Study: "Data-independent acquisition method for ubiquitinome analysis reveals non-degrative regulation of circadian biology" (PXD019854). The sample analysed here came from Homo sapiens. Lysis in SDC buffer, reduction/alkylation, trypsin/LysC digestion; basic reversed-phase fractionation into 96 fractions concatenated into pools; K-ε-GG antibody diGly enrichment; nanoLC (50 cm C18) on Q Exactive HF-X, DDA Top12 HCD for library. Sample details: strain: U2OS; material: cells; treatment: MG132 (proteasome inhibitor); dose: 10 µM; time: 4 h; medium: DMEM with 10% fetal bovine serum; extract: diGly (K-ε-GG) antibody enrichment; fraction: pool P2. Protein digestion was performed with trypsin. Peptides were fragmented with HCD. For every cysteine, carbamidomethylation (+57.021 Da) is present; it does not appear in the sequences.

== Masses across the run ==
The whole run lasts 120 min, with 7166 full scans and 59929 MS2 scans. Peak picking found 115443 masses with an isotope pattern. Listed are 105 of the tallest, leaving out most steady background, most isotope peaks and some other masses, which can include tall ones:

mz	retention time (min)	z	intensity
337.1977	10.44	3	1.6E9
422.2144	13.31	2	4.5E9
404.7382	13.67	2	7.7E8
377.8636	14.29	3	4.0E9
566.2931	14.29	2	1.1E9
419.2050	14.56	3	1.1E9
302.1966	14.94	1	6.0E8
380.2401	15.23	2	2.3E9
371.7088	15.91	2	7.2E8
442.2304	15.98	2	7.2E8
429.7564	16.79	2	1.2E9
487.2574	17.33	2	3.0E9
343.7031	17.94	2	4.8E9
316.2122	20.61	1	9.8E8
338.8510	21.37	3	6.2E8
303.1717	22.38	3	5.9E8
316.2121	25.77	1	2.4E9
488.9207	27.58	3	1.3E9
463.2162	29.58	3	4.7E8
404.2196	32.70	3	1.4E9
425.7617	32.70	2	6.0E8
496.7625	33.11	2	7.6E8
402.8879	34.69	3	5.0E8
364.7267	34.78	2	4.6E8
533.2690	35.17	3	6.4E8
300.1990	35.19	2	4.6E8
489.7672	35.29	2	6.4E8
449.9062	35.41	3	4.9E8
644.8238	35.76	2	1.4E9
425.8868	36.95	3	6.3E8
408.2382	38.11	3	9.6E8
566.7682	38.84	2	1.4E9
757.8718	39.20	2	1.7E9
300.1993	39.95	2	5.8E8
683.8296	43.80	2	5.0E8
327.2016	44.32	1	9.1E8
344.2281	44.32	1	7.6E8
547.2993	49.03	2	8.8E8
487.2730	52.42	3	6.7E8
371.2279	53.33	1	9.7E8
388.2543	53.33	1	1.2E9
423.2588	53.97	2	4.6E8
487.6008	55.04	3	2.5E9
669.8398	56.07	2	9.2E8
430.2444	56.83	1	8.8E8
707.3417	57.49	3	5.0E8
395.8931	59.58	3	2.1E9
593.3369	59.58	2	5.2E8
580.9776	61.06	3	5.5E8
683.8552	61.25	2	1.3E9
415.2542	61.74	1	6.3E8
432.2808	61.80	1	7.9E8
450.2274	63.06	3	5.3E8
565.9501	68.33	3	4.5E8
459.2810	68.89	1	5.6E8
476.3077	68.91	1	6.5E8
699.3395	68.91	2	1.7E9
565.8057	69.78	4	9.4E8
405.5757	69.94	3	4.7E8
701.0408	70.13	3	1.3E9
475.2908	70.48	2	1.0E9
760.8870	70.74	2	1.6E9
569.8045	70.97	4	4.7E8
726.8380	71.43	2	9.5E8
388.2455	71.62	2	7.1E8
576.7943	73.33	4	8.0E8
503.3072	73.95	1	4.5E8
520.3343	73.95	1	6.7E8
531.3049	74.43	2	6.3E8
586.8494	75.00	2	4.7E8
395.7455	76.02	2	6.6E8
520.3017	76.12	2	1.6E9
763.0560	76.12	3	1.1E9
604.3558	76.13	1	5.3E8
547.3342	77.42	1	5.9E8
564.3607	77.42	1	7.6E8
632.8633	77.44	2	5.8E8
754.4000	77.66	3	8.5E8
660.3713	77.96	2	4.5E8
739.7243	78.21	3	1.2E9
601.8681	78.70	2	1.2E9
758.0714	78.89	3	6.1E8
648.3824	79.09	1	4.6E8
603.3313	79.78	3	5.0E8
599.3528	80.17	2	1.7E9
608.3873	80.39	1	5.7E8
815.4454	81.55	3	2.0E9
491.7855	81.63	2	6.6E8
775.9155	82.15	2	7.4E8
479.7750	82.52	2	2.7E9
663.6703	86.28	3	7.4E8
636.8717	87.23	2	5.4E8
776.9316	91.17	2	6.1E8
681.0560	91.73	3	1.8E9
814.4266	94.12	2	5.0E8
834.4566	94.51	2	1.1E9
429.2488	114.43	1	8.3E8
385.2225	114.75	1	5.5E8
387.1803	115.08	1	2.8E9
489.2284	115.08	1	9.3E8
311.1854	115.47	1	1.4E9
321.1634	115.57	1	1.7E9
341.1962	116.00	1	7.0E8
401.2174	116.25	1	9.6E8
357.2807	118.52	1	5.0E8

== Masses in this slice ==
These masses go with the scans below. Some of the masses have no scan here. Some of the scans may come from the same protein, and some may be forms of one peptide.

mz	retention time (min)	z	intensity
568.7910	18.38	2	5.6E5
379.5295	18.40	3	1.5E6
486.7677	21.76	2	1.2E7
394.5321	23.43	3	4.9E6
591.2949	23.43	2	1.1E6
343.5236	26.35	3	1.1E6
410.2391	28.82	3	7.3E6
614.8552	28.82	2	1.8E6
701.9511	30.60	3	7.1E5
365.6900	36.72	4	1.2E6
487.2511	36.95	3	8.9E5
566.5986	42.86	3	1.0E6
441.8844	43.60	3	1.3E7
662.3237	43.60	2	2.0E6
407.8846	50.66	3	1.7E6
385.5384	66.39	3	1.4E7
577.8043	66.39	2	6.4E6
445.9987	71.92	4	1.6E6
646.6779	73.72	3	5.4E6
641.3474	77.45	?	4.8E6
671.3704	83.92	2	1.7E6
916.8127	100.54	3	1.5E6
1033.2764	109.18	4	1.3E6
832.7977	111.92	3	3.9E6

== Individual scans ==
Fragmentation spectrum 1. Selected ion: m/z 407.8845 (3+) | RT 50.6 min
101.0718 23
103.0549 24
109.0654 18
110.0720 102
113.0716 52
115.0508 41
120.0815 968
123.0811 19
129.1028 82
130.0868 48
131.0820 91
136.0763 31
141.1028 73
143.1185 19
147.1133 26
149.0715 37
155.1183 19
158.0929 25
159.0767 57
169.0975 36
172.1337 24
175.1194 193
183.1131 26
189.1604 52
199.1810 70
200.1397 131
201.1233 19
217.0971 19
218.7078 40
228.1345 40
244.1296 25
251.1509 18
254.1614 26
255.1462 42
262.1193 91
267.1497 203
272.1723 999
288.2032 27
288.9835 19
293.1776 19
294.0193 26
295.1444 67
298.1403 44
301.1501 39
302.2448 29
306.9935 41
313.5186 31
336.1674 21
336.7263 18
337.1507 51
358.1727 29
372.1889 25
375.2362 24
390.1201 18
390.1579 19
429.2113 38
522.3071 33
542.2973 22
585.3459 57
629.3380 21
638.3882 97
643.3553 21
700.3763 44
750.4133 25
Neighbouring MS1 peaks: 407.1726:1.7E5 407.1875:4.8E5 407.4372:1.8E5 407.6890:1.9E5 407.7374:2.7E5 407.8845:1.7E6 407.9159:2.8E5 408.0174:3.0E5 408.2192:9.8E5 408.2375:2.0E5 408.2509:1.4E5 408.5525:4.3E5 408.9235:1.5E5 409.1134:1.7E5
Best match: FFNIAK(+114.04)DPR (0.98)
Fragment matches: 120.0815 Imm-F, 158.0929 y1-NH3, 175.1194 y1, 200.1397 NI-CO internal, 228.1345 NI internal, 254.1614 y2-H2O, 255.1462 y2-NH3, 262.1193 FN internal, 267.1497 a2, 272.1723 y2, 295.1444 b2, 358.1727 K(+114.04)D internal, 429.2113 AK(+114.04)D internal, 542.2973 IAK(+114.04)D internal, 629.3380 y4, 700.3763 y5

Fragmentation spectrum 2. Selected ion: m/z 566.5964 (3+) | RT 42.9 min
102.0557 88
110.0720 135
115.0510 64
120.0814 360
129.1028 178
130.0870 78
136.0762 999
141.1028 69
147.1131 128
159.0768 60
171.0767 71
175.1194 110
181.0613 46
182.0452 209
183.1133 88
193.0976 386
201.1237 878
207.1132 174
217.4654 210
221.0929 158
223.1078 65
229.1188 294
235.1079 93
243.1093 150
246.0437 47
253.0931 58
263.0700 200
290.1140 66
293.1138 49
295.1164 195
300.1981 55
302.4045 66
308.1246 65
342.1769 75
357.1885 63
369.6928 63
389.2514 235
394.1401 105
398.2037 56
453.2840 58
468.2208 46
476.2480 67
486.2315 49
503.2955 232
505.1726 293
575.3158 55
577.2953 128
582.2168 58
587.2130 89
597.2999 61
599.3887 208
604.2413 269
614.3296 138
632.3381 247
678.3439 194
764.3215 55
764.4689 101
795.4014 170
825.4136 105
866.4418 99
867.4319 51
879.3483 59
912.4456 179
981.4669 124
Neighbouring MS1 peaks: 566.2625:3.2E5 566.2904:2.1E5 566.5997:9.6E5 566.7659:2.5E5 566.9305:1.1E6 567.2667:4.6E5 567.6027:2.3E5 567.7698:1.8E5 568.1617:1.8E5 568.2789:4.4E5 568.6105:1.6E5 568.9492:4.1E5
Best match: DM(+15.99)NQVLDAYENK(+114.04)K (0.99)
Fragment matches: 102.0557 Imm-E, 129.1028 y1-H2O, 130.0870 y1-NH3, 136.0762 Imm-Y, 147.1131 y1, 263.0700 b2, 342.1769 NQV internal, 389.2514 y2, 398.2037 y5^2, 468.2208 ENK(+114.04)-H2O internal, 486.2315 ENK(+114.04) internal, 503.2955 y3, 505.1726 b4, 587.2130 b5-NH3, 604.2413 b5, 614.3296 y4-H2O, 632.3381 y4, 795.4014 y5, 866.4418 y6, 981.4669 y7

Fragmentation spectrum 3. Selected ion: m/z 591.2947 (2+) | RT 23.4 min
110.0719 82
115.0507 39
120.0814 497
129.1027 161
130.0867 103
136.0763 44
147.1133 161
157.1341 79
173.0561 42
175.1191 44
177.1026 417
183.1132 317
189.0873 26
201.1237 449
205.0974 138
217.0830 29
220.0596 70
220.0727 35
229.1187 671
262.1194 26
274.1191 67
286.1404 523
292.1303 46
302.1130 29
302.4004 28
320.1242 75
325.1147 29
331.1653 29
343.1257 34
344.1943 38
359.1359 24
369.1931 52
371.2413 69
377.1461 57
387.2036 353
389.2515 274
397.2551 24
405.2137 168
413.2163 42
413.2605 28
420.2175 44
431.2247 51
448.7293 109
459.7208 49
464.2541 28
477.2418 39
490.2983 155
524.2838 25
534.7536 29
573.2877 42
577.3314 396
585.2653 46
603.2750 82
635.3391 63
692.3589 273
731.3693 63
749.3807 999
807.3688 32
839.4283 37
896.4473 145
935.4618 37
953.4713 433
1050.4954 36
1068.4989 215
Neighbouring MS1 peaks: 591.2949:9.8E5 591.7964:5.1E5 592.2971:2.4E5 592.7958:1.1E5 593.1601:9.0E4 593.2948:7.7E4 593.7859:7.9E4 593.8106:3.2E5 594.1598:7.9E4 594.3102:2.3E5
Best match: LDGFGDSTK(+114.04)K (0.99)
Fragment matches: 120.0814 Imm-F, 129.1027 y1-H2O, 130.0867 y1-NH3, 147.1133 y1, 173.0561 DG internal, 177.1026 GF-CO internal, 189.0873 ST internal, 201.1237 a2, 205.0974 GF internal, 229.1187 b2, 262.1194 GFG internal, 286.1404 b3, 320.1242 DGF internal, 344.1943 TK(+114.04) internal, 371.2413 y2-H2O, 377.1461 DGFG internal, 389.2515 y2, 413.2163 STK(+114.04)-H2O internal, 431.2247 STK(+114.04) internal, 448.7293 y7^2, 477.2418 y8^2, 490.2983 y3, 534.7536 y9^2, 577.3314 y4, 692.3589 y5, 731.3693 y6-H2O, 749.3807 y6, 896.4473 y7, 935.4618 y8-H2O, 953.4713 y8, 1050.4954 y9-H2O, 1068.4989 y9

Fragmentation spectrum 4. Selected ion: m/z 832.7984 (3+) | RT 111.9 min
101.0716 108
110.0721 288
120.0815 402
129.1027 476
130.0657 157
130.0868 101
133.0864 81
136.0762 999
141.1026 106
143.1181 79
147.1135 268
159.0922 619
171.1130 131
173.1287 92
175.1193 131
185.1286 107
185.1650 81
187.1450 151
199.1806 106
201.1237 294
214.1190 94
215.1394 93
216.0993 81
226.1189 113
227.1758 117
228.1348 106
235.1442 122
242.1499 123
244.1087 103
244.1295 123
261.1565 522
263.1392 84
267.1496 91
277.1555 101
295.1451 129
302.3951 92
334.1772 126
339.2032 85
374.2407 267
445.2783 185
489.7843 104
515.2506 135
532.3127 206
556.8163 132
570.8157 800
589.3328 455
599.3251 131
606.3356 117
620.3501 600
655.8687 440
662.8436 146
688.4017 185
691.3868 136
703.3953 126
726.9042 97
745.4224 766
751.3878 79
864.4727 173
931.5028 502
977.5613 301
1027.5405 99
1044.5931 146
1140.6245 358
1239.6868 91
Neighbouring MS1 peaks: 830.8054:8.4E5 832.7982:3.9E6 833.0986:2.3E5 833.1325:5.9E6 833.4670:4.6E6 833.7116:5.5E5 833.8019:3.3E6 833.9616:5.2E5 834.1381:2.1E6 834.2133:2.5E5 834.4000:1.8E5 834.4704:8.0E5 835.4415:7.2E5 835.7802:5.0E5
Best match: VLQHSWILYVAAALWGVGSALNK (0.99)
Fragment matches: 101.0716 Imm-Q, 110.0721 Imm-H, 129.1027 y1-H2O, 130.0868 y1-NH3, 136.0762 Imm-Y, 143.1181 VA-CO internal, 147.1135 y1, 159.0922 Imm-W, 171.1130 VA internal, 185.1286 AL internal, 185.1650 a2, 199.1806 IL-CO internal, 214.1190 AAA internal, 216.0993 GSA internal, 227.1758 IL internal, 228.1348 LN internal, 235.1442 YV-CO internal, 242.1499 LQ internal, 244.1087 WG internal, 244.1295 y2-NH3, 261.1565 y2, 263.1392 YV internal, 277.1555 LY internal, 334.1772 YVA internal, 374.2407 y3, 445.2783 y4, 532.3127 y5, 570.8157 b9^2, 589.3328 y6, 620.3501 b10^2, 655.8687 b11^2, 688.4017 y7, 691.3868 b12^2, 726.9042 b13^2, 745.4224 y8, 751.3878 b6, 864.4727 b7, 931.5028 y9, 977.5613 b8, 1044.5931 y10, 1140.6245 b9, 1239.6868 b10

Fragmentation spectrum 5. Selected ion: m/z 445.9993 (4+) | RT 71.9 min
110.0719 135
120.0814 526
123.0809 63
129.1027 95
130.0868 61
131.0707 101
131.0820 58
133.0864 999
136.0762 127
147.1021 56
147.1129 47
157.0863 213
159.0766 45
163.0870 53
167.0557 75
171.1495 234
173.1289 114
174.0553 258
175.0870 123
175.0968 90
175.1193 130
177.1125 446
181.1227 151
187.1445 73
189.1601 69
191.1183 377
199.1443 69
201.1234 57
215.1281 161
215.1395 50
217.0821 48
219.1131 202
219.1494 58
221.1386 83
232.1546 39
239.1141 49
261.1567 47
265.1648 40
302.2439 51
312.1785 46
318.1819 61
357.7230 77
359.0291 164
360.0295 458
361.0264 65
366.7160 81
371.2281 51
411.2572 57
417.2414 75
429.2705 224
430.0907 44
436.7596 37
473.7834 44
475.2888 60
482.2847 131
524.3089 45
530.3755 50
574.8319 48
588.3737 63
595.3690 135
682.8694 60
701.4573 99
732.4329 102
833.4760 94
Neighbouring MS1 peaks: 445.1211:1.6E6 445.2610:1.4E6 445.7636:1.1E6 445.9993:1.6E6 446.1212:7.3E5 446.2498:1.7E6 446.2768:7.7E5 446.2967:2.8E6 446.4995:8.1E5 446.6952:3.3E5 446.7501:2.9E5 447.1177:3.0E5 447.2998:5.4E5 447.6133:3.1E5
Best match: AFVVTDTTLTHLAVHR (0.99)
Fragment matches: 110.0719 Imm-H, 120.0814 Imm-F, 175.1193 y1, 191.1183 a2, 219.1131 b2, 312.1785 y2, 318.1819 b3, 366.7160 y6^2, 473.7834 y8^2, 482.2847 y4, 524.3089 y9^2, 574.8319 y10^2, 595.3690 y5, 682.8694 y12^2, 732.4329 y6, 833.4760 y7

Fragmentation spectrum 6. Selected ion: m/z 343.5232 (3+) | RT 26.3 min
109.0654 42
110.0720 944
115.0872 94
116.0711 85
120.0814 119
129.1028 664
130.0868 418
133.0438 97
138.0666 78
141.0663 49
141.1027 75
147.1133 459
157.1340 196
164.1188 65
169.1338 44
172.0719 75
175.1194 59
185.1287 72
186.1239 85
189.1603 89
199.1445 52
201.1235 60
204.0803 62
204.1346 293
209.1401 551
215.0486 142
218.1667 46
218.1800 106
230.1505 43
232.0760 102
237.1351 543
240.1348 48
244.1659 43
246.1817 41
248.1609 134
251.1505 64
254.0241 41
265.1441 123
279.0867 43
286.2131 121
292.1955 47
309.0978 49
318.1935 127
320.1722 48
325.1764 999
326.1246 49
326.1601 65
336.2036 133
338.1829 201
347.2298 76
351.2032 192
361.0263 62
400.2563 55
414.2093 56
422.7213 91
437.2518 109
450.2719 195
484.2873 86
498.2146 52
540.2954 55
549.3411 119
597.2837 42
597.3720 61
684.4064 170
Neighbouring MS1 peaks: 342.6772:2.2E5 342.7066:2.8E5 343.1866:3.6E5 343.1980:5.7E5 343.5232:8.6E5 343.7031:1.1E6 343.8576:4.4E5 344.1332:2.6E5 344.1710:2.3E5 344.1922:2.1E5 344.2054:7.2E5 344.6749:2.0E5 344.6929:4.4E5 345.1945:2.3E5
Best match: IACSLHVTK (0.99)
Fragment matches: 110.0720 Imm-H, 116.0711 y2-NH3^2, 129.1028 y1-H2O, 130.0868 y1-NH3, 133.0438 Imm-C(cam), 147.1133 y1, 157.1340 a2, 185.1287 b2, 230.1505 y2-H2O, 248.1609 y2, 320.1722 SLH-H2O internal, 338.1829 SLH internal, 347.2298 y3, 414.2093 y7-NH3^2, 422.7213 y7^2, 437.2518 SLHV internal, 484.2873 y4, 498.2146 CSLH internal, 597.3720 y5, 684.4064 y6

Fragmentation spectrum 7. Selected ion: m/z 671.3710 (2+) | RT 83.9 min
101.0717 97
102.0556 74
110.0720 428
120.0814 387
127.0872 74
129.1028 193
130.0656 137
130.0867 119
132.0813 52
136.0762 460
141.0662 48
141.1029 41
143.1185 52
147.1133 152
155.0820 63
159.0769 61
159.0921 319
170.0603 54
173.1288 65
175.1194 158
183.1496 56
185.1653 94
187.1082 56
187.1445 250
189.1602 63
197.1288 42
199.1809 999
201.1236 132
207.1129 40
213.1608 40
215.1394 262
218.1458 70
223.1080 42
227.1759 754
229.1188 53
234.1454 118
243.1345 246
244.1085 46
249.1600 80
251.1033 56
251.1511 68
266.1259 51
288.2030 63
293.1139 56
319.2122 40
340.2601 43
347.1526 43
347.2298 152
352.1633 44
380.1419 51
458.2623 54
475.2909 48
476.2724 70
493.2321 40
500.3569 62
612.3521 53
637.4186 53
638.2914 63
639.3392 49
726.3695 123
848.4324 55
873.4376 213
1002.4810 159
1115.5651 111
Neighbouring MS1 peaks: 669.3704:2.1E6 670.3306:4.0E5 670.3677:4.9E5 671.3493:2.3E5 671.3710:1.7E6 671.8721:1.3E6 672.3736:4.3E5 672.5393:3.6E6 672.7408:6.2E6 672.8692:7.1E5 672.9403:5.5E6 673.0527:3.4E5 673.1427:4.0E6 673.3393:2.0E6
Best match: LLIEFSYELSK (0.99)
Fragment matches: 102.0556 Imm-E, 120.0814 Imm-F, 129.1028 y1-H2O, 130.0867 y1-NH3, 136.0762 Imm-Y, 147.1133 y1, 173.1288 LS-CO internal, 199.1809 a2, 201.1236 LS internal, 215.1394 IE-CO internal, 223.1080 SY-CO internal, 227.1759 b2, 234.1454 y2, 243.1345 IE internal, 251.1033 SY internal, 293.1139 YE internal, 340.2601 b3, 347.2298 y3, 458.2623 y4-H2O, 476.2724 y4, 493.2321 y8-NH3^2, 639.3392 y5, 726.3695 y6, 873.4376 y7, 1002.4810 y8, 1115.5651 y9

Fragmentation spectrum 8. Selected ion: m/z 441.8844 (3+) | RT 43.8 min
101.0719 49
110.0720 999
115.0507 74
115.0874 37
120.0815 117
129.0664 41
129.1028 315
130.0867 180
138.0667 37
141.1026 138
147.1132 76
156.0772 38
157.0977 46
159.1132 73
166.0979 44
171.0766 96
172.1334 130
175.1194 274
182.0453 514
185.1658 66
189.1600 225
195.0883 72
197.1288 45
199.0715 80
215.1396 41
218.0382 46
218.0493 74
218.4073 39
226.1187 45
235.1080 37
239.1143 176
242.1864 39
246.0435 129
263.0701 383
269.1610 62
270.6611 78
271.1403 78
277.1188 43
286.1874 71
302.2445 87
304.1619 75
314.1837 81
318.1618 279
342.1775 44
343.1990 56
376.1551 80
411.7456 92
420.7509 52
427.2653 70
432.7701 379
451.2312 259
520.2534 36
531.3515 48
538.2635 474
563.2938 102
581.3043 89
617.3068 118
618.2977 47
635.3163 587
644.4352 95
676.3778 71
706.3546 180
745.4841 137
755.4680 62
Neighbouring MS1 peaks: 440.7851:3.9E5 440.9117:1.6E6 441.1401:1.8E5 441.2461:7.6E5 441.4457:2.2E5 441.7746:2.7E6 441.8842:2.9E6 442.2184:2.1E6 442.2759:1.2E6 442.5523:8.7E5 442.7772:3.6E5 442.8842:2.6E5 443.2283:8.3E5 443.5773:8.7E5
Best match: DM(+15.99)LK(+114.04)APSFER (0.99)
Fragment matches: 120.0815 Imm-F, 175.1194 y1, 199.0715 b2-CH4SO, 226.1187 y3^2, 263.0701 b2, 304.1619 y2, 318.1618 y5^2, 376.1551 b3, 427.2653 LK(+114.04)A internal, 451.2312 y3, 520.2534 y4-H2O, 538.2635 y4, 617.3068 y5-H2O, 618.2977 b4, 635.3163 y5, 706.3546 y6

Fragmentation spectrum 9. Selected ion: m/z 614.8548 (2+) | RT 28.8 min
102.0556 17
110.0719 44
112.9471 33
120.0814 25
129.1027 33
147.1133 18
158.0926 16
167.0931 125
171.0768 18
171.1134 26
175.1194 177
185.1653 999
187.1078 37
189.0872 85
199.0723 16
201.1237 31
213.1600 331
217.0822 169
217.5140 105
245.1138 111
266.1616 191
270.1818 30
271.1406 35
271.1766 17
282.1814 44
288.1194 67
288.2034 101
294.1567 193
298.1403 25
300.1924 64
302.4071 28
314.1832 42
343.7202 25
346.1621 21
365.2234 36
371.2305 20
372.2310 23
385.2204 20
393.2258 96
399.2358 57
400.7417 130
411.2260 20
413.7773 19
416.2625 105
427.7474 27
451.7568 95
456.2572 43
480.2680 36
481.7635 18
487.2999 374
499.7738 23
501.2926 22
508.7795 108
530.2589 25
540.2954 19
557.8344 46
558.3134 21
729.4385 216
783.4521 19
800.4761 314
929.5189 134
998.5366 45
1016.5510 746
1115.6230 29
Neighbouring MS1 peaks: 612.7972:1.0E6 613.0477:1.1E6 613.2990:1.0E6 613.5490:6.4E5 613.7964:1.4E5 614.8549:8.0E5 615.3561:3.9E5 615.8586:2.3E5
Best match: LVSEAK(+114.04)AQLR (0.99)
Fragment matches: 102.0556 Imm-E, 158.0926 y1-NH3, 175.1194 y1, 185.1653 a2, 187.1078 VS internal, 189.0872 SE-CO internal, 199.0723 SE-H2O internal, 213.1600 b2, 217.0822 SE internal, 271.1766 y2-NH3, 282.1814 b3-H2O, 288.1194 SEA internal, 288.2034 y2, 300.1924 b3, 314.1832 AK(+114.04) internal, 365.2234 y5^2, 385.2204 AK(+114.04)A internal, 399.2358 y3-NH3, 400.7417 y6^2, 411.2260 b4-H2O, 416.2625 y3, 456.2572 y7-H2O^2, 487.2999 y4, 499.7738 y8-H2O^2, 508.7795 y8^2, 530.2589 SEAK(+114.04) internal, 558.3134 y9^2, 729.4385 y5, 783.4521 y6-NH3, 800.4761 y6, 929.5189 y7, 998.5366 y8-H2O, 1016.5510 y8, 1115.6230 y9

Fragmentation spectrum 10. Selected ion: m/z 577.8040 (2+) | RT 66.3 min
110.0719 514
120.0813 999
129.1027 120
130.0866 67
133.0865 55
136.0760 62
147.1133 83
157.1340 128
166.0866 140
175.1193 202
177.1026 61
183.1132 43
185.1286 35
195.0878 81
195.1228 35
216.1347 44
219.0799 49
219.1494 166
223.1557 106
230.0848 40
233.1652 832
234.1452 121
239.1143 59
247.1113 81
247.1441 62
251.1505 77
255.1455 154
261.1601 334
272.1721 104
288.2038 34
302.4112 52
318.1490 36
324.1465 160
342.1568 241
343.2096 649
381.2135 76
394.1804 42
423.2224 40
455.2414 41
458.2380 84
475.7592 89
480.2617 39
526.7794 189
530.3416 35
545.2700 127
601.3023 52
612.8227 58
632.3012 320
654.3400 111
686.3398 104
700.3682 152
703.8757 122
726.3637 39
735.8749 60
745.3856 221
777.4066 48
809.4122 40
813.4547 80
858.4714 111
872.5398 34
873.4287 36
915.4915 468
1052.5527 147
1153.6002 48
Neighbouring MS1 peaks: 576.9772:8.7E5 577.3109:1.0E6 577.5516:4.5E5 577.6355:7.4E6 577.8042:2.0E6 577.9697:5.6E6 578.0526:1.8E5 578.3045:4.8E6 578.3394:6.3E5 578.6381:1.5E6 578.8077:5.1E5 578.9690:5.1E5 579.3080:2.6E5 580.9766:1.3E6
Best match: GFHIVGYFSK (0.99)
Fragment matches: 110.0719 Imm-H, 120.0813 Imm-F, 129.1027 y1-H2O, 130.0866 y1-NH3, 136.0760 Imm-Y, 147.1133 y1, 177.1026 a2, 216.1347 y2-H2O, 234.1452 y2, 324.1465 b3-H2O, 342.1568 b3, 381.2135 y3, 455.2414 b4, 475.7592 y8^2, 601.3023 y5, 700.3682 y6, 813.4547 y7
Another precursor seems to contribute: IFVM(+15.99)ATHGLLSSDAPR/3 at m/z 577.64, with 175.1193 y1, 261.1601 b2, 272.1721 y2, 343.2096 y3, 458.2380 y4, 545.2700 y5, 632.3012 y6, 745.3856 y7, 858.4714 y8, 873.4287 b8, 915.4915 y9, 1052.5527 y10, 1153.6002 y11

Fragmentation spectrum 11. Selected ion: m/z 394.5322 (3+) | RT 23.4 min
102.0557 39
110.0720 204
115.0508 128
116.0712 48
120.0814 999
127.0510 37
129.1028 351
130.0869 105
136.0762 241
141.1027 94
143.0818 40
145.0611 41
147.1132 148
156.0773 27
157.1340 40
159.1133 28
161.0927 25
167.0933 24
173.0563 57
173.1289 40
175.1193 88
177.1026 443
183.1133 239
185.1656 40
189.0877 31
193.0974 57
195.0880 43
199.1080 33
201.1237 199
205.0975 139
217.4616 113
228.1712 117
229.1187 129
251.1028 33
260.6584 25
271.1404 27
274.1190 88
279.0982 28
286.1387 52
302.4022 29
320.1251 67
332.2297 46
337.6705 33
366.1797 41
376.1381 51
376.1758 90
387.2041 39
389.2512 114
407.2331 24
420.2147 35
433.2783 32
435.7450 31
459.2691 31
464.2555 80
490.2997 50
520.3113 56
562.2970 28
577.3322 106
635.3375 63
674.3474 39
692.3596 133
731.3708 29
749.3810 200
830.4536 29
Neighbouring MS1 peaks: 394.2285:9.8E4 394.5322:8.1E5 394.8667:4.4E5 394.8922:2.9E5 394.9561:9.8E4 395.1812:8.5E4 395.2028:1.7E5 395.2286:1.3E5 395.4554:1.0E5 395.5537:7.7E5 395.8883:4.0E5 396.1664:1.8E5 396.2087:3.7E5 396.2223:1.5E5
The same neutral mass as scan 3, in a different charge state and at about the same time. Shared peaks include scan 3's b2, b3, y1, y2, y3, y4, y5 and y6.
Best match: LDGFGDSTK(+114.04)K (0.99)
Fragment matches: 120.0814 Imm-F, 129.1028 y1-H2O, 130.0869 y1-NH3, 147.1132 y1, 201.1237 a2, 229.1187 b2, 286.1387 b3, 320.1251 DGF internal, 389.2512 y2, 490.2997 y3, 577.3322 y4, 674.3474 y5-H2O, 692.3596 y5, 731.3708 y6-H2O, 749.3810 y6

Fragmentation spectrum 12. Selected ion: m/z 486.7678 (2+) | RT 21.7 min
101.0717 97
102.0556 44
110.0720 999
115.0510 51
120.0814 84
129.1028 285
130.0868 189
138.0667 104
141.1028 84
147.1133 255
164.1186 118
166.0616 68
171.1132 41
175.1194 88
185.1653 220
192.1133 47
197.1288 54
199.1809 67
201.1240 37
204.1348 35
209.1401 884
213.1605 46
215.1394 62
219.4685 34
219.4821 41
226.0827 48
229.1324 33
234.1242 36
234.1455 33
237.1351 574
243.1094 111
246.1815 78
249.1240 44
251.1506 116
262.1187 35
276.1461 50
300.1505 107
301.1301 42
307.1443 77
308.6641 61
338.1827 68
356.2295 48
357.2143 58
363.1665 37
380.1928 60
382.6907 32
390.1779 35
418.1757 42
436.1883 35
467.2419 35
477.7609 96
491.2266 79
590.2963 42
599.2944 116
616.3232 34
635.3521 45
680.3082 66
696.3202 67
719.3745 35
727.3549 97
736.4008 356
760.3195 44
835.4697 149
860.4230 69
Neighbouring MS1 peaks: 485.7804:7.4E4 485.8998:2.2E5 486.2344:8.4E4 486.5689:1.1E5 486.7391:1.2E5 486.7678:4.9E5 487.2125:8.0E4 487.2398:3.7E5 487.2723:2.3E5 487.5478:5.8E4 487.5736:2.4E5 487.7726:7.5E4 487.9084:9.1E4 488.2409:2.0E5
Best match: HVTFNQVK (0.99)
Fragment matches: 101.0717 Imm-Q, 110.0720 Imm-H, 120.0814 Imm-F, 129.1028 y1-H2O, 130.0868 y1-NH3, 147.1133 y1, 201.1240 VT internal, 209.1401 a2, 234.1242 b4-H2O^2, 237.1351 b2, 243.1094 NQ internal, 246.1815 y2, 249.1240 TF internal, 262.1187 FN internal, 300.1505 b5^2, 338.1827 b3, 356.2295 y3-H2O, 357.2143 y3-NH3, 363.1665 TFN internal, 390.1779 FNQ internal, 467.2419 b4-H2O, 477.7609 parent-H2O^2, 491.2266 TFNQ internal, 599.2944 b5, 635.3521 y5, 719.3745 y6-NH3, 727.3549 b6, 736.4008 y6, 835.4697 y7

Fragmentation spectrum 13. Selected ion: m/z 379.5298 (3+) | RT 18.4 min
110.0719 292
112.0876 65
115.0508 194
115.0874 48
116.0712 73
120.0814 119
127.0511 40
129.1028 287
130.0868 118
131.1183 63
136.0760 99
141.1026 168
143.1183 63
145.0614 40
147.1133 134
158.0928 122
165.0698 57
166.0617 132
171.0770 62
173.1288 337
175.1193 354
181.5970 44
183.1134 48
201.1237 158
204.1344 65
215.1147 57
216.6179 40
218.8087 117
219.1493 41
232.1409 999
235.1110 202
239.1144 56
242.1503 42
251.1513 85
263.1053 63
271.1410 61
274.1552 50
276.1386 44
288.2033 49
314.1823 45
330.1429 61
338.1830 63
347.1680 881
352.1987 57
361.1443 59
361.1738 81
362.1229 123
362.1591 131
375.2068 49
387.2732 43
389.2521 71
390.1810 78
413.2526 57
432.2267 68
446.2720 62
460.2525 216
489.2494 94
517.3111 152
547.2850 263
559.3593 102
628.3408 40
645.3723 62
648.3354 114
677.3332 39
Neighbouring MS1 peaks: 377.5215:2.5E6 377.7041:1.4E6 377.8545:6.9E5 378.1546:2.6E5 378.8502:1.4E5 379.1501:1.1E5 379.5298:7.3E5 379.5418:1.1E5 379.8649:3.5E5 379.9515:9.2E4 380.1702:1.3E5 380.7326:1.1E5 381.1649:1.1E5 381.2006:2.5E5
Best match: M(+15.99)K(+114.04)VTSLDGR (0.99)
Fragment matches: 112.0876 Imm-R-NH3, 158.0928 y1-NH3, 173.1288 VT-CO internal, 175.1193 y1, 183.1134 VT-H2O internal, 201.1237 VT internal, 215.1147 y2-NH3, 232.1409 y2, 330.1429 y3-NH3, 347.1680 y3, 390.1810 b2, 460.2525 y4, 489.2494 b3, 547.2850 y5, 648.3354 y6, 677.3332 b5

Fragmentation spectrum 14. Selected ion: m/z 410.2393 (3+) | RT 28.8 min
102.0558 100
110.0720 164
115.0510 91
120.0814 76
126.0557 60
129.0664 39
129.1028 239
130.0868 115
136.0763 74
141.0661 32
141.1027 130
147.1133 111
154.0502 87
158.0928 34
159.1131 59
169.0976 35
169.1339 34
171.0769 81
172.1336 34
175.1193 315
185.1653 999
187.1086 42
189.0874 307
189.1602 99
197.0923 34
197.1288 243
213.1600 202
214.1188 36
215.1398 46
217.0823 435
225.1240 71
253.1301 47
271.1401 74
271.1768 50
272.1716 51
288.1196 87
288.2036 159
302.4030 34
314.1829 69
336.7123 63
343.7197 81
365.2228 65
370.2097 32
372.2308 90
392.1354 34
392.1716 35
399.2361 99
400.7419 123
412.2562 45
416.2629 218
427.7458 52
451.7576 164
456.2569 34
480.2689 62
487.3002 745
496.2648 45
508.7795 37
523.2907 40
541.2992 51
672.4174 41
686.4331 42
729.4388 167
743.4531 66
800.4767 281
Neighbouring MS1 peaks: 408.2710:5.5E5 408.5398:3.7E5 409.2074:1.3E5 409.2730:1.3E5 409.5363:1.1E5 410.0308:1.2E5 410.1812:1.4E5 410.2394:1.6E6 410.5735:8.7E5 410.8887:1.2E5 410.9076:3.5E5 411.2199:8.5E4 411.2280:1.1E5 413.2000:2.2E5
Same neutral mass as scan 9, at another charge and at about the same time. The peaks in common include scan 9's y2, y3, y4, y5, y5^2, y6, y6^2 and y8^2.
Best match: LVSEAK(+114.04)AQLR (0.99)
Fragment matches: 102.0558 Imm-E, 158.0928 y1-NH3, 159.1131 VS-CO internal, 169.0976 VS-H2O internal, 175.1193 y1, 185.1653 a2, 187.1086 VS internal, 189.0874 SE-CO internal, 213.1600 b2, 217.0823 SE internal, 271.1768 y2-NH3, 288.1196 SEA internal, 288.2036 y2, 314.1829 AK(+114.04) internal, 365.2228 y5^2, 399.2361 y3-NH3, 400.7419 y6^2, 416.2629 y3, 456.2569 y7-H2O^2, 487.3002 y4, 508.7795 y8^2, 729.4388 y5, 800.4767 y6

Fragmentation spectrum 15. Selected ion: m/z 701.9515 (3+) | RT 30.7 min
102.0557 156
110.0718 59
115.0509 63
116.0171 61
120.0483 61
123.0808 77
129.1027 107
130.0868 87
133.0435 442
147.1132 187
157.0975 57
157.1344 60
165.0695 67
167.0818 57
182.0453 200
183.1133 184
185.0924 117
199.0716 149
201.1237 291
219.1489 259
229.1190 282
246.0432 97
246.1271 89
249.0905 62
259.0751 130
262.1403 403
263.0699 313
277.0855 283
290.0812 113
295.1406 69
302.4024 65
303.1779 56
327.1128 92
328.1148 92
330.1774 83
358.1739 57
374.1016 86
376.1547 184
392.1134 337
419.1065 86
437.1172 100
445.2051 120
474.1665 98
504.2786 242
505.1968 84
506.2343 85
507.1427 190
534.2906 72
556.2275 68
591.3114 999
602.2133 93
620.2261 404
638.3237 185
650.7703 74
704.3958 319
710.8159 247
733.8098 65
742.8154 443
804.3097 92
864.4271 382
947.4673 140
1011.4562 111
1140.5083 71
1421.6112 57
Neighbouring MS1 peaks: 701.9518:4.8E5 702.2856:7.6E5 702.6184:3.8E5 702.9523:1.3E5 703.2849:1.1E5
Best match: LDM(+15.99)EDPSCEM(+15.99)CLSK(+114.04)DK (0.99)
Fragment matches: 102.0557 Imm-E, 129.1027 y1-H2O, 130.0868 y1-NH3, 133.0435 Imm-C(cam), 147.1132 y1, 157.0975 PS-CO internal, 167.0818 PS-H2O internal, 185.0924 PS internal, 201.1237 a2, 229.1190 b2, 249.0905 M(+15.99)E-CO internal, 259.0751 M(+15.99)E-H2O internal, 262.1403 y2, 263.0699 DM(+15.99) internal, 277.0855 M(+15.99)E internal, 290.0812 CE internal, 330.1774 SK(+114.04) internal, 358.1739 K(+114.04)D internal, 374.1016 DM(+15.99)E-H2O internal, 376.1547 b3, 392.1134 DM(+15.99)E internal, 419.1065 CEM(+15.99)-H2O internal, 437.1172 CEM(+15.99) internal, 445.2051 SK(+114.04)D internal, 474.1665 PSCE internal, 504.2786 y3, 505.1968 b4, 506.2343 y7^2, 507.1427 DM(+15.99)ED internal, 556.2275 b5-CH4SO, 591.3114 y4, 602.2133 b5-H2O, 620.2261 b5, 650.7703 y9^2, 704.3958 y5, 710.8159 y11-CH4SO^2, 733.8098 y11-H2O^2, 742.8154 y11^2, 804.3097 b7, 864.4271 y6, 947.4673 y7-CH4SO, 1011.4562 y7, 1140.5083 y8

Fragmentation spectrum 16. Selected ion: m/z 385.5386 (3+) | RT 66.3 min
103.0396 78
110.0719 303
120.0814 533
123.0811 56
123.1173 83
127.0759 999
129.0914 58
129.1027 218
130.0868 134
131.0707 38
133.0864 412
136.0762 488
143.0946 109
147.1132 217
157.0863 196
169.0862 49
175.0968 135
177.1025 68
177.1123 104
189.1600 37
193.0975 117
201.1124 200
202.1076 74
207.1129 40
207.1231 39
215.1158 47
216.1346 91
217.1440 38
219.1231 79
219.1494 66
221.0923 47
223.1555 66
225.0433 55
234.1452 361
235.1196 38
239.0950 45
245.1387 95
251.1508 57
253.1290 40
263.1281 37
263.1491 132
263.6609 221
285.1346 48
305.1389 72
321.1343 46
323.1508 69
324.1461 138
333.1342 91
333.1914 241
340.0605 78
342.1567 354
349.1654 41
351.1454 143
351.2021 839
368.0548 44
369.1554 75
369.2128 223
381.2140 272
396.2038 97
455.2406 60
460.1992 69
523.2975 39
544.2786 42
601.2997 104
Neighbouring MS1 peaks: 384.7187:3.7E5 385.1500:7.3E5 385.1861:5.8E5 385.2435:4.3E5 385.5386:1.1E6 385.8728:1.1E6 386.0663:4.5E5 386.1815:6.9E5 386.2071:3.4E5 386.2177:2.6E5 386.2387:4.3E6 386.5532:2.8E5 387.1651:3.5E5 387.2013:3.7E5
The same neutral mass as scan 10, in a different charge state and at about the same time. Recurring here: scan 10's b3, b4, y1, y2, y3 and y5.
Best match: GFHIVGYFSK (0.99)
Fragment matches: 110.0719 Imm-H, 120.0814 Imm-F, 129.1027 y1-H2O, 130.0868 y1-NH3, 136.0762 Imm-Y, 147.1132 y1, 177.1025 a2, 216.1346 y2-H2O, 234.1452 y2, 324.1461 b3-H2O, 342.1567 b3, 381.2140 y3, 455.2406 b4, 544.2786 y4, 601.2997 y5

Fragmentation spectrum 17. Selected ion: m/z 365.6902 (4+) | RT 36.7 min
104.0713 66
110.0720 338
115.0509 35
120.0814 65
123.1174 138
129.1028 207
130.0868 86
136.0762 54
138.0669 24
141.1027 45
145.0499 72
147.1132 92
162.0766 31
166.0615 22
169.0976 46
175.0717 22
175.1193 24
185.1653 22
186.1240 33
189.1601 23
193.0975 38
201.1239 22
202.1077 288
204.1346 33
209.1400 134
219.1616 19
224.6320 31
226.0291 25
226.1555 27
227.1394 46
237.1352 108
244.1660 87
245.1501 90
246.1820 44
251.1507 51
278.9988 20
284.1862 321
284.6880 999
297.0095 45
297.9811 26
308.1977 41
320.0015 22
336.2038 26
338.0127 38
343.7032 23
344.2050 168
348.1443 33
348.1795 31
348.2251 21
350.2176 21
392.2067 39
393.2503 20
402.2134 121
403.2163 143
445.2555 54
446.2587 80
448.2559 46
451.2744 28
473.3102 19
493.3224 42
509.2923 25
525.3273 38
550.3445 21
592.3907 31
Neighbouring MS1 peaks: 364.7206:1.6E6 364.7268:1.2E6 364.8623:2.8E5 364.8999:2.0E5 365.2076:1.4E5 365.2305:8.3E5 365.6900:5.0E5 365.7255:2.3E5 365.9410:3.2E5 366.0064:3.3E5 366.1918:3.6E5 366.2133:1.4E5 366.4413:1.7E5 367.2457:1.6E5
Best match: IDSK(+114.04)CLHFTPK (0.60)
Fragment matches: 110.0720 Imm-H, 120.0814 Imm-F, 129.1028 y1-H2O, 130.0868 y1-NH3, 147.1132 y1, 201.1239 a2, 226.1555 y2-H2O, 227.1394 y2-NH3, 244.1660 y2

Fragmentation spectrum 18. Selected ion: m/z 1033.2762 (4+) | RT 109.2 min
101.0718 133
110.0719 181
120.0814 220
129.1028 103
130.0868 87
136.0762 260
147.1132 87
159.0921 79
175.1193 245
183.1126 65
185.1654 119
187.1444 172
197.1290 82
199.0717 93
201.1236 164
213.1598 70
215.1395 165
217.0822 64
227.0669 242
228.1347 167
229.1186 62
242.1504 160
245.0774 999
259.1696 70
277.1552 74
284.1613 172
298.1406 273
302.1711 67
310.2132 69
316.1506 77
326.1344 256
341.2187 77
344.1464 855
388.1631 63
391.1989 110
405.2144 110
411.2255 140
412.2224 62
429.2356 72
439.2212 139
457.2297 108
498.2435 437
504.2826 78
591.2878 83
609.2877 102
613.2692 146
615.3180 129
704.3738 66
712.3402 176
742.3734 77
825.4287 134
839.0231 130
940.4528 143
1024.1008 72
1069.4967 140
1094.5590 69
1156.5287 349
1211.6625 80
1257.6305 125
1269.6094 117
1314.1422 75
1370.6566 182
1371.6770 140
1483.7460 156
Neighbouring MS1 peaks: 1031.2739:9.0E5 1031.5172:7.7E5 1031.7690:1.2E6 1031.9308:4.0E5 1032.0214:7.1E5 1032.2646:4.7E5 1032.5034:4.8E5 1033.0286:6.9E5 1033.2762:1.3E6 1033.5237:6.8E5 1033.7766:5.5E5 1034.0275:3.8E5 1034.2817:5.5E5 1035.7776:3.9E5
Best match: EDVISTLQYLNLINYYK(+114.04)GQYILTLSEDIVDGHER at M+1 (0.80)
Fragment matches: 101.0718 Imm-Q, 110.0719 Imm-H, 136.0762 Imm-Y, 175.1193 y1, 183.1126 IS-H2O internal, 185.1654 VI-CO internal, 187.1444 TL-CO internal, 197.1290 TL-H2O internal, 201.1236 IS internal, 213.1598 VI internal, 215.1395 TL internal, 217.0822 a2, 227.0669 b2-H2O, 228.1347 LN internal, 229.1186 DI internal, 242.1504 LQ internal, 245.0774 b2, 277.1552 YL internal, 284.1613 IST-H2O internal, 302.1711 IST internal, 316.1506 a3, 326.1344 b3-H2O, 341.2187 LNL internal, 344.1464 b3, 391.1989 YLN internal, 405.2144 LQY internal, 429.2356 a4, 439.2212 b4-H2O, 457.2297 b4, 498.2435 y4, 504.2826 YLNL internal, 591.2878 YK(+114.04)GQ internal, 613.2692 y5, 712.3402 y6, 742.3734 y13^2, 825.4287 y7, 940.4528 y8, 1069.4967 y9, 1156.5287 y10, 1269.6094 y11, 1314.1422 y21^2, 1370.6566 y12, 1483.7460 y13

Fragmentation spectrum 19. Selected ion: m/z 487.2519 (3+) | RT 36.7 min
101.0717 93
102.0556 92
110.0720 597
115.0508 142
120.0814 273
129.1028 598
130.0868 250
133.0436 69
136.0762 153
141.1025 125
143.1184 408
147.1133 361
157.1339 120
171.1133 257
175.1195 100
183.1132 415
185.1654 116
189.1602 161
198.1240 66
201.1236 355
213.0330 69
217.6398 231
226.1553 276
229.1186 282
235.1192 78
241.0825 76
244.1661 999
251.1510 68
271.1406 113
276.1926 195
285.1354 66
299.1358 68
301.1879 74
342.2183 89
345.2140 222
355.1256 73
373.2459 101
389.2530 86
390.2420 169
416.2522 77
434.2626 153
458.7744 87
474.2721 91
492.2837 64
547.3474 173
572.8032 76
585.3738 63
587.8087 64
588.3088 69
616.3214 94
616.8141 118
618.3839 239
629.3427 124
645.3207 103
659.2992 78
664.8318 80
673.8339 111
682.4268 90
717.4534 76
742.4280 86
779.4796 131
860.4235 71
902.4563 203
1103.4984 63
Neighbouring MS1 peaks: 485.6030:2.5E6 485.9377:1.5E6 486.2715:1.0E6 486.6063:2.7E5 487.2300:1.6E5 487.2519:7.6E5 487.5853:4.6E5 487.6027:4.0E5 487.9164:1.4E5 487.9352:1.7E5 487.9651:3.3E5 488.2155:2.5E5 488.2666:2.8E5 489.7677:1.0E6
Best match: IDSK(+114.04)CLHFTPK (0.99)
Fragment matches: 110.0720 Imm-H, 120.0814 Imm-F, 129.1028 y1-H2O, 130.0868 y1-NH3, 133.0436 Imm-C(cam), 147.1133 y1, 201.1236 a2, 226.1553 y2-H2O, 229.1186 b2, 244.1661 y2, 251.1510 LH internal, 285.1354 HF internal, 345.2140 y3, 474.2721 y4-H2O, 492.2837 y4, 572.8032 y8^2, 616.3214 y9^2, 629.3427 y5, 664.8318 y10-H2O^2, 673.8339 y10^2, 742.4280 y6, 902.4563 y7

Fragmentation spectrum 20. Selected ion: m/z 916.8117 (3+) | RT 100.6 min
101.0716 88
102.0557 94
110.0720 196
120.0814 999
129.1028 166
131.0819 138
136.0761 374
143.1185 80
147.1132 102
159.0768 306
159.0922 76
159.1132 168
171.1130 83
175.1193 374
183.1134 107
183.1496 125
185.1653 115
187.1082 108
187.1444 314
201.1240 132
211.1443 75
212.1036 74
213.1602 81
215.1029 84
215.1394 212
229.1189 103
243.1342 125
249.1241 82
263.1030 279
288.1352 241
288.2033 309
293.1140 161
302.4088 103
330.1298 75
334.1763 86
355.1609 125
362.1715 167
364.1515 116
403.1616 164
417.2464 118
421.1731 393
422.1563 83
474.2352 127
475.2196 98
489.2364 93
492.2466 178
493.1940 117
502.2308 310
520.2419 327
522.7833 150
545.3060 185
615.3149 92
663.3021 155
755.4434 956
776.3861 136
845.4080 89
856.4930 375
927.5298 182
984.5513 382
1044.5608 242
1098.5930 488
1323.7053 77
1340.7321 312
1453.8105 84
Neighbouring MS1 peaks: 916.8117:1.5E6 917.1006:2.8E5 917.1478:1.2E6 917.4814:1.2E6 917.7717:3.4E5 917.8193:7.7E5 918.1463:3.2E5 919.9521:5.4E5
Best match: GTFDVIGLYEEAIK(+114.04)NGATPIQELR (0.99)
Fragment matches: 101.0716 Imm-Q, 102.0557 Imm-E, 120.0814 Imm-F, 131.0819 a2, 136.0761 Imm-Y, 143.1185 IG-CO internal, 159.0768 b2, 171.1130 IG internal, 175.1193 y1, 183.1496 PI-CO internal, 185.1653 VI-CO internal, 187.1082 DV-CO internal, 211.1443 PI internal, 213.1602 VI internal, 215.1029 DV internal, 215.1394 EL-CO internal, 243.1342 EL internal, 249.1241 TF internal, 263.1030 FD internal, 288.1352 b3-H2O, 288.2033 y2, 293.1140 YE internal, 330.1298 EEA internal, 334.1763 GLY internal, 362.1715 FDV internal, 364.1515 TFD internal, 403.1616 b4-H2O, 417.2464 y3, 421.1731 b4, 422.1563 YEE internal, 492.2466 a5, 493.1940 YEEA internal, 502.2308 b5-H2O, 520.2419 b5, 545.3060 y4, 615.3149 b6-H2O, 755.4434 y6, 856.4930 y7, 927.5298 y8, 984.5513 y9, 1098.5930 y10, 1323.7053 y11-NH3, 1340.7321 y11, 1453.8105 y12

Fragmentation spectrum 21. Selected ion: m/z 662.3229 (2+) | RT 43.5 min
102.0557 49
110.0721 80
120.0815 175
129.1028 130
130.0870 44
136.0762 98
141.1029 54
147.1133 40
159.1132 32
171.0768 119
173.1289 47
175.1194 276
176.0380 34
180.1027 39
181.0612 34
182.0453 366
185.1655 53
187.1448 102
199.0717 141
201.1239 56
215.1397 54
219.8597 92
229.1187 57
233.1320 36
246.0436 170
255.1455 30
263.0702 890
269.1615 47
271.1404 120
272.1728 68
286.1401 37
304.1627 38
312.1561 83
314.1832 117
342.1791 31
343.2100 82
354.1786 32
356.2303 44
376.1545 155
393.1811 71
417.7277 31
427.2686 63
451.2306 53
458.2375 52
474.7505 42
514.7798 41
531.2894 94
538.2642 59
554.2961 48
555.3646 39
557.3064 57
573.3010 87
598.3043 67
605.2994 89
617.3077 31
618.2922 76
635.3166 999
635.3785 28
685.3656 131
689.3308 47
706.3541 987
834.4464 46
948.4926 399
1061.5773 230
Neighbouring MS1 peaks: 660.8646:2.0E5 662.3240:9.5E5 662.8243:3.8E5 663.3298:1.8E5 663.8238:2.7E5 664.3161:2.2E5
Same neutral mass as scan 8, in a different charge state and at about the same time. Recurring here: scan 8's b3, b4, y1, y2, y3, y4, y5 and y6.
Best match: DM(+15.99)LK(+114.04)APSFER (0.99)
Fragment matches: 102.0557 Imm-E, 120.0815 Imm-F, 175.1194 y1, 199.0717 b2-CH4SO, 263.0702 b2, 304.1627 y2, 312.1561 b3-CH4SO, 314.1832 K(+114.04)A internal, 356.2303 LK(+114.04) internal, 376.1545 b3, 427.2686 LK(+114.04)A internal, 451.2306 y3, 474.7505 y7^2, 531.2894 y8^2, 538.2642 y4, 554.2961 b4-CH4SO, 617.3077 y5-H2O, 618.2922 b4, 635.3166 y5, 689.3308 b5, 706.3541 y6, 948.4926 y7, 1061.5773 y8

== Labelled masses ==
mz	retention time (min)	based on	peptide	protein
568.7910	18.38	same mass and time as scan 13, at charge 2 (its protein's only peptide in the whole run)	M(+15.99)K(+114.04)VTSLDGR	DUSP5 (rests on one peptide)
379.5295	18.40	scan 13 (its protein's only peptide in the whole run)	M(+15.99)K(+114.04)VTSLDGR	DUSP5 (rests on one peptide)
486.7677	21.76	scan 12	HVTFNQVK	WARS1
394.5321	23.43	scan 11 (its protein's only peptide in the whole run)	LDGFGDSTK(+114.04)K	ZWILCH (rests on one peptide)
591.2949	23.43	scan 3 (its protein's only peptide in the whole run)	LDGFGDSTK(+114.04)K	ZWILCH (rests on one peptide)
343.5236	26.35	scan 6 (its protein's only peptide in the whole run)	IACSLHVTK	OXNAD1 (rests on one peptide)
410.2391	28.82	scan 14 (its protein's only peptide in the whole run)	LVSEAK(+114.04)AQLR	GPC1 (rests on one peptide)
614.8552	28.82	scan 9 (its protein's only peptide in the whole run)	LVSEAK(+114.04)AQLR	GPC1 (rests on one peptide)
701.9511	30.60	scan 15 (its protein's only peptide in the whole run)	LDM(+15.99)EDPSCEM(+15.99)CLSK(+114.04)DK	ACVR1B (rests on one peptide)
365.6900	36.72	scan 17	IDSK(+114.04)CLHFTPK (uncertain)	KAT5, if the peptide is right
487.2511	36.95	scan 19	IDSK(+114.04)CLHFTPK	KAT5
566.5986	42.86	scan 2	DM(+15.99)NQVLDAYENK(+114.04)K	WARS1
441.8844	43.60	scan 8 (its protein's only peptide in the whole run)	DM(+15.99)LK(+114.04)APSFER	DPY19L4 (rests on one peptide)
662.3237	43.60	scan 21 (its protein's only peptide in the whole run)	DM(+15.99)LK(+114.04)APSFER	DPY19L4 (rests on one peptide)
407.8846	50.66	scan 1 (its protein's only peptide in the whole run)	FFNIAK(+114.04)DPR	NFASC (rests on one peptide)
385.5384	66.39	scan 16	GFHIVGYFSK	KAT5
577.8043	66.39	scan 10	GFHIVGYFSK	KAT5
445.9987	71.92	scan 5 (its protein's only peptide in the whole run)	AFVVTDTTLTHLAVHR	PLXNA3 (rests on one peptide)
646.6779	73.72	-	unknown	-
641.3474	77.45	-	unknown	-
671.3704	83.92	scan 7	LLIEFSYELSK	KAT5
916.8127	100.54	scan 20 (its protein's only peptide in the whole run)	GTFDVIGLYEEAIK(+114.04)NGATPIQELR	CKAP2L (rests on one peptide)
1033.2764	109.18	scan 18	EDVISTLQYLNLINYYK(+114.04)GQYILTLSEDIVDGHER at M+1 (uncertain)	KAT5, if the peptide is right
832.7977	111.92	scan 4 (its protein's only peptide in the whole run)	VLQHSWILYVAAALWGVGSALNK	UNC93B1 (rests on one peptide)

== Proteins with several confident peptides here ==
- Scans 2 and 12: 2 peptides of Tryptophan--tRNA ligase, cytoplasmic (WARS1, P23381). These scans cover residues 142-154 and 257-264 of its 471 residues.
- Scans 7, 10, 16 and 19: 3 peptides of Histone acetyltransferase KAT5 (KAT5, Q92993). These scans cover residues 348-357, 384-394 and 495-505 of its 513 residues. Scans 17 and 18 may belong here too.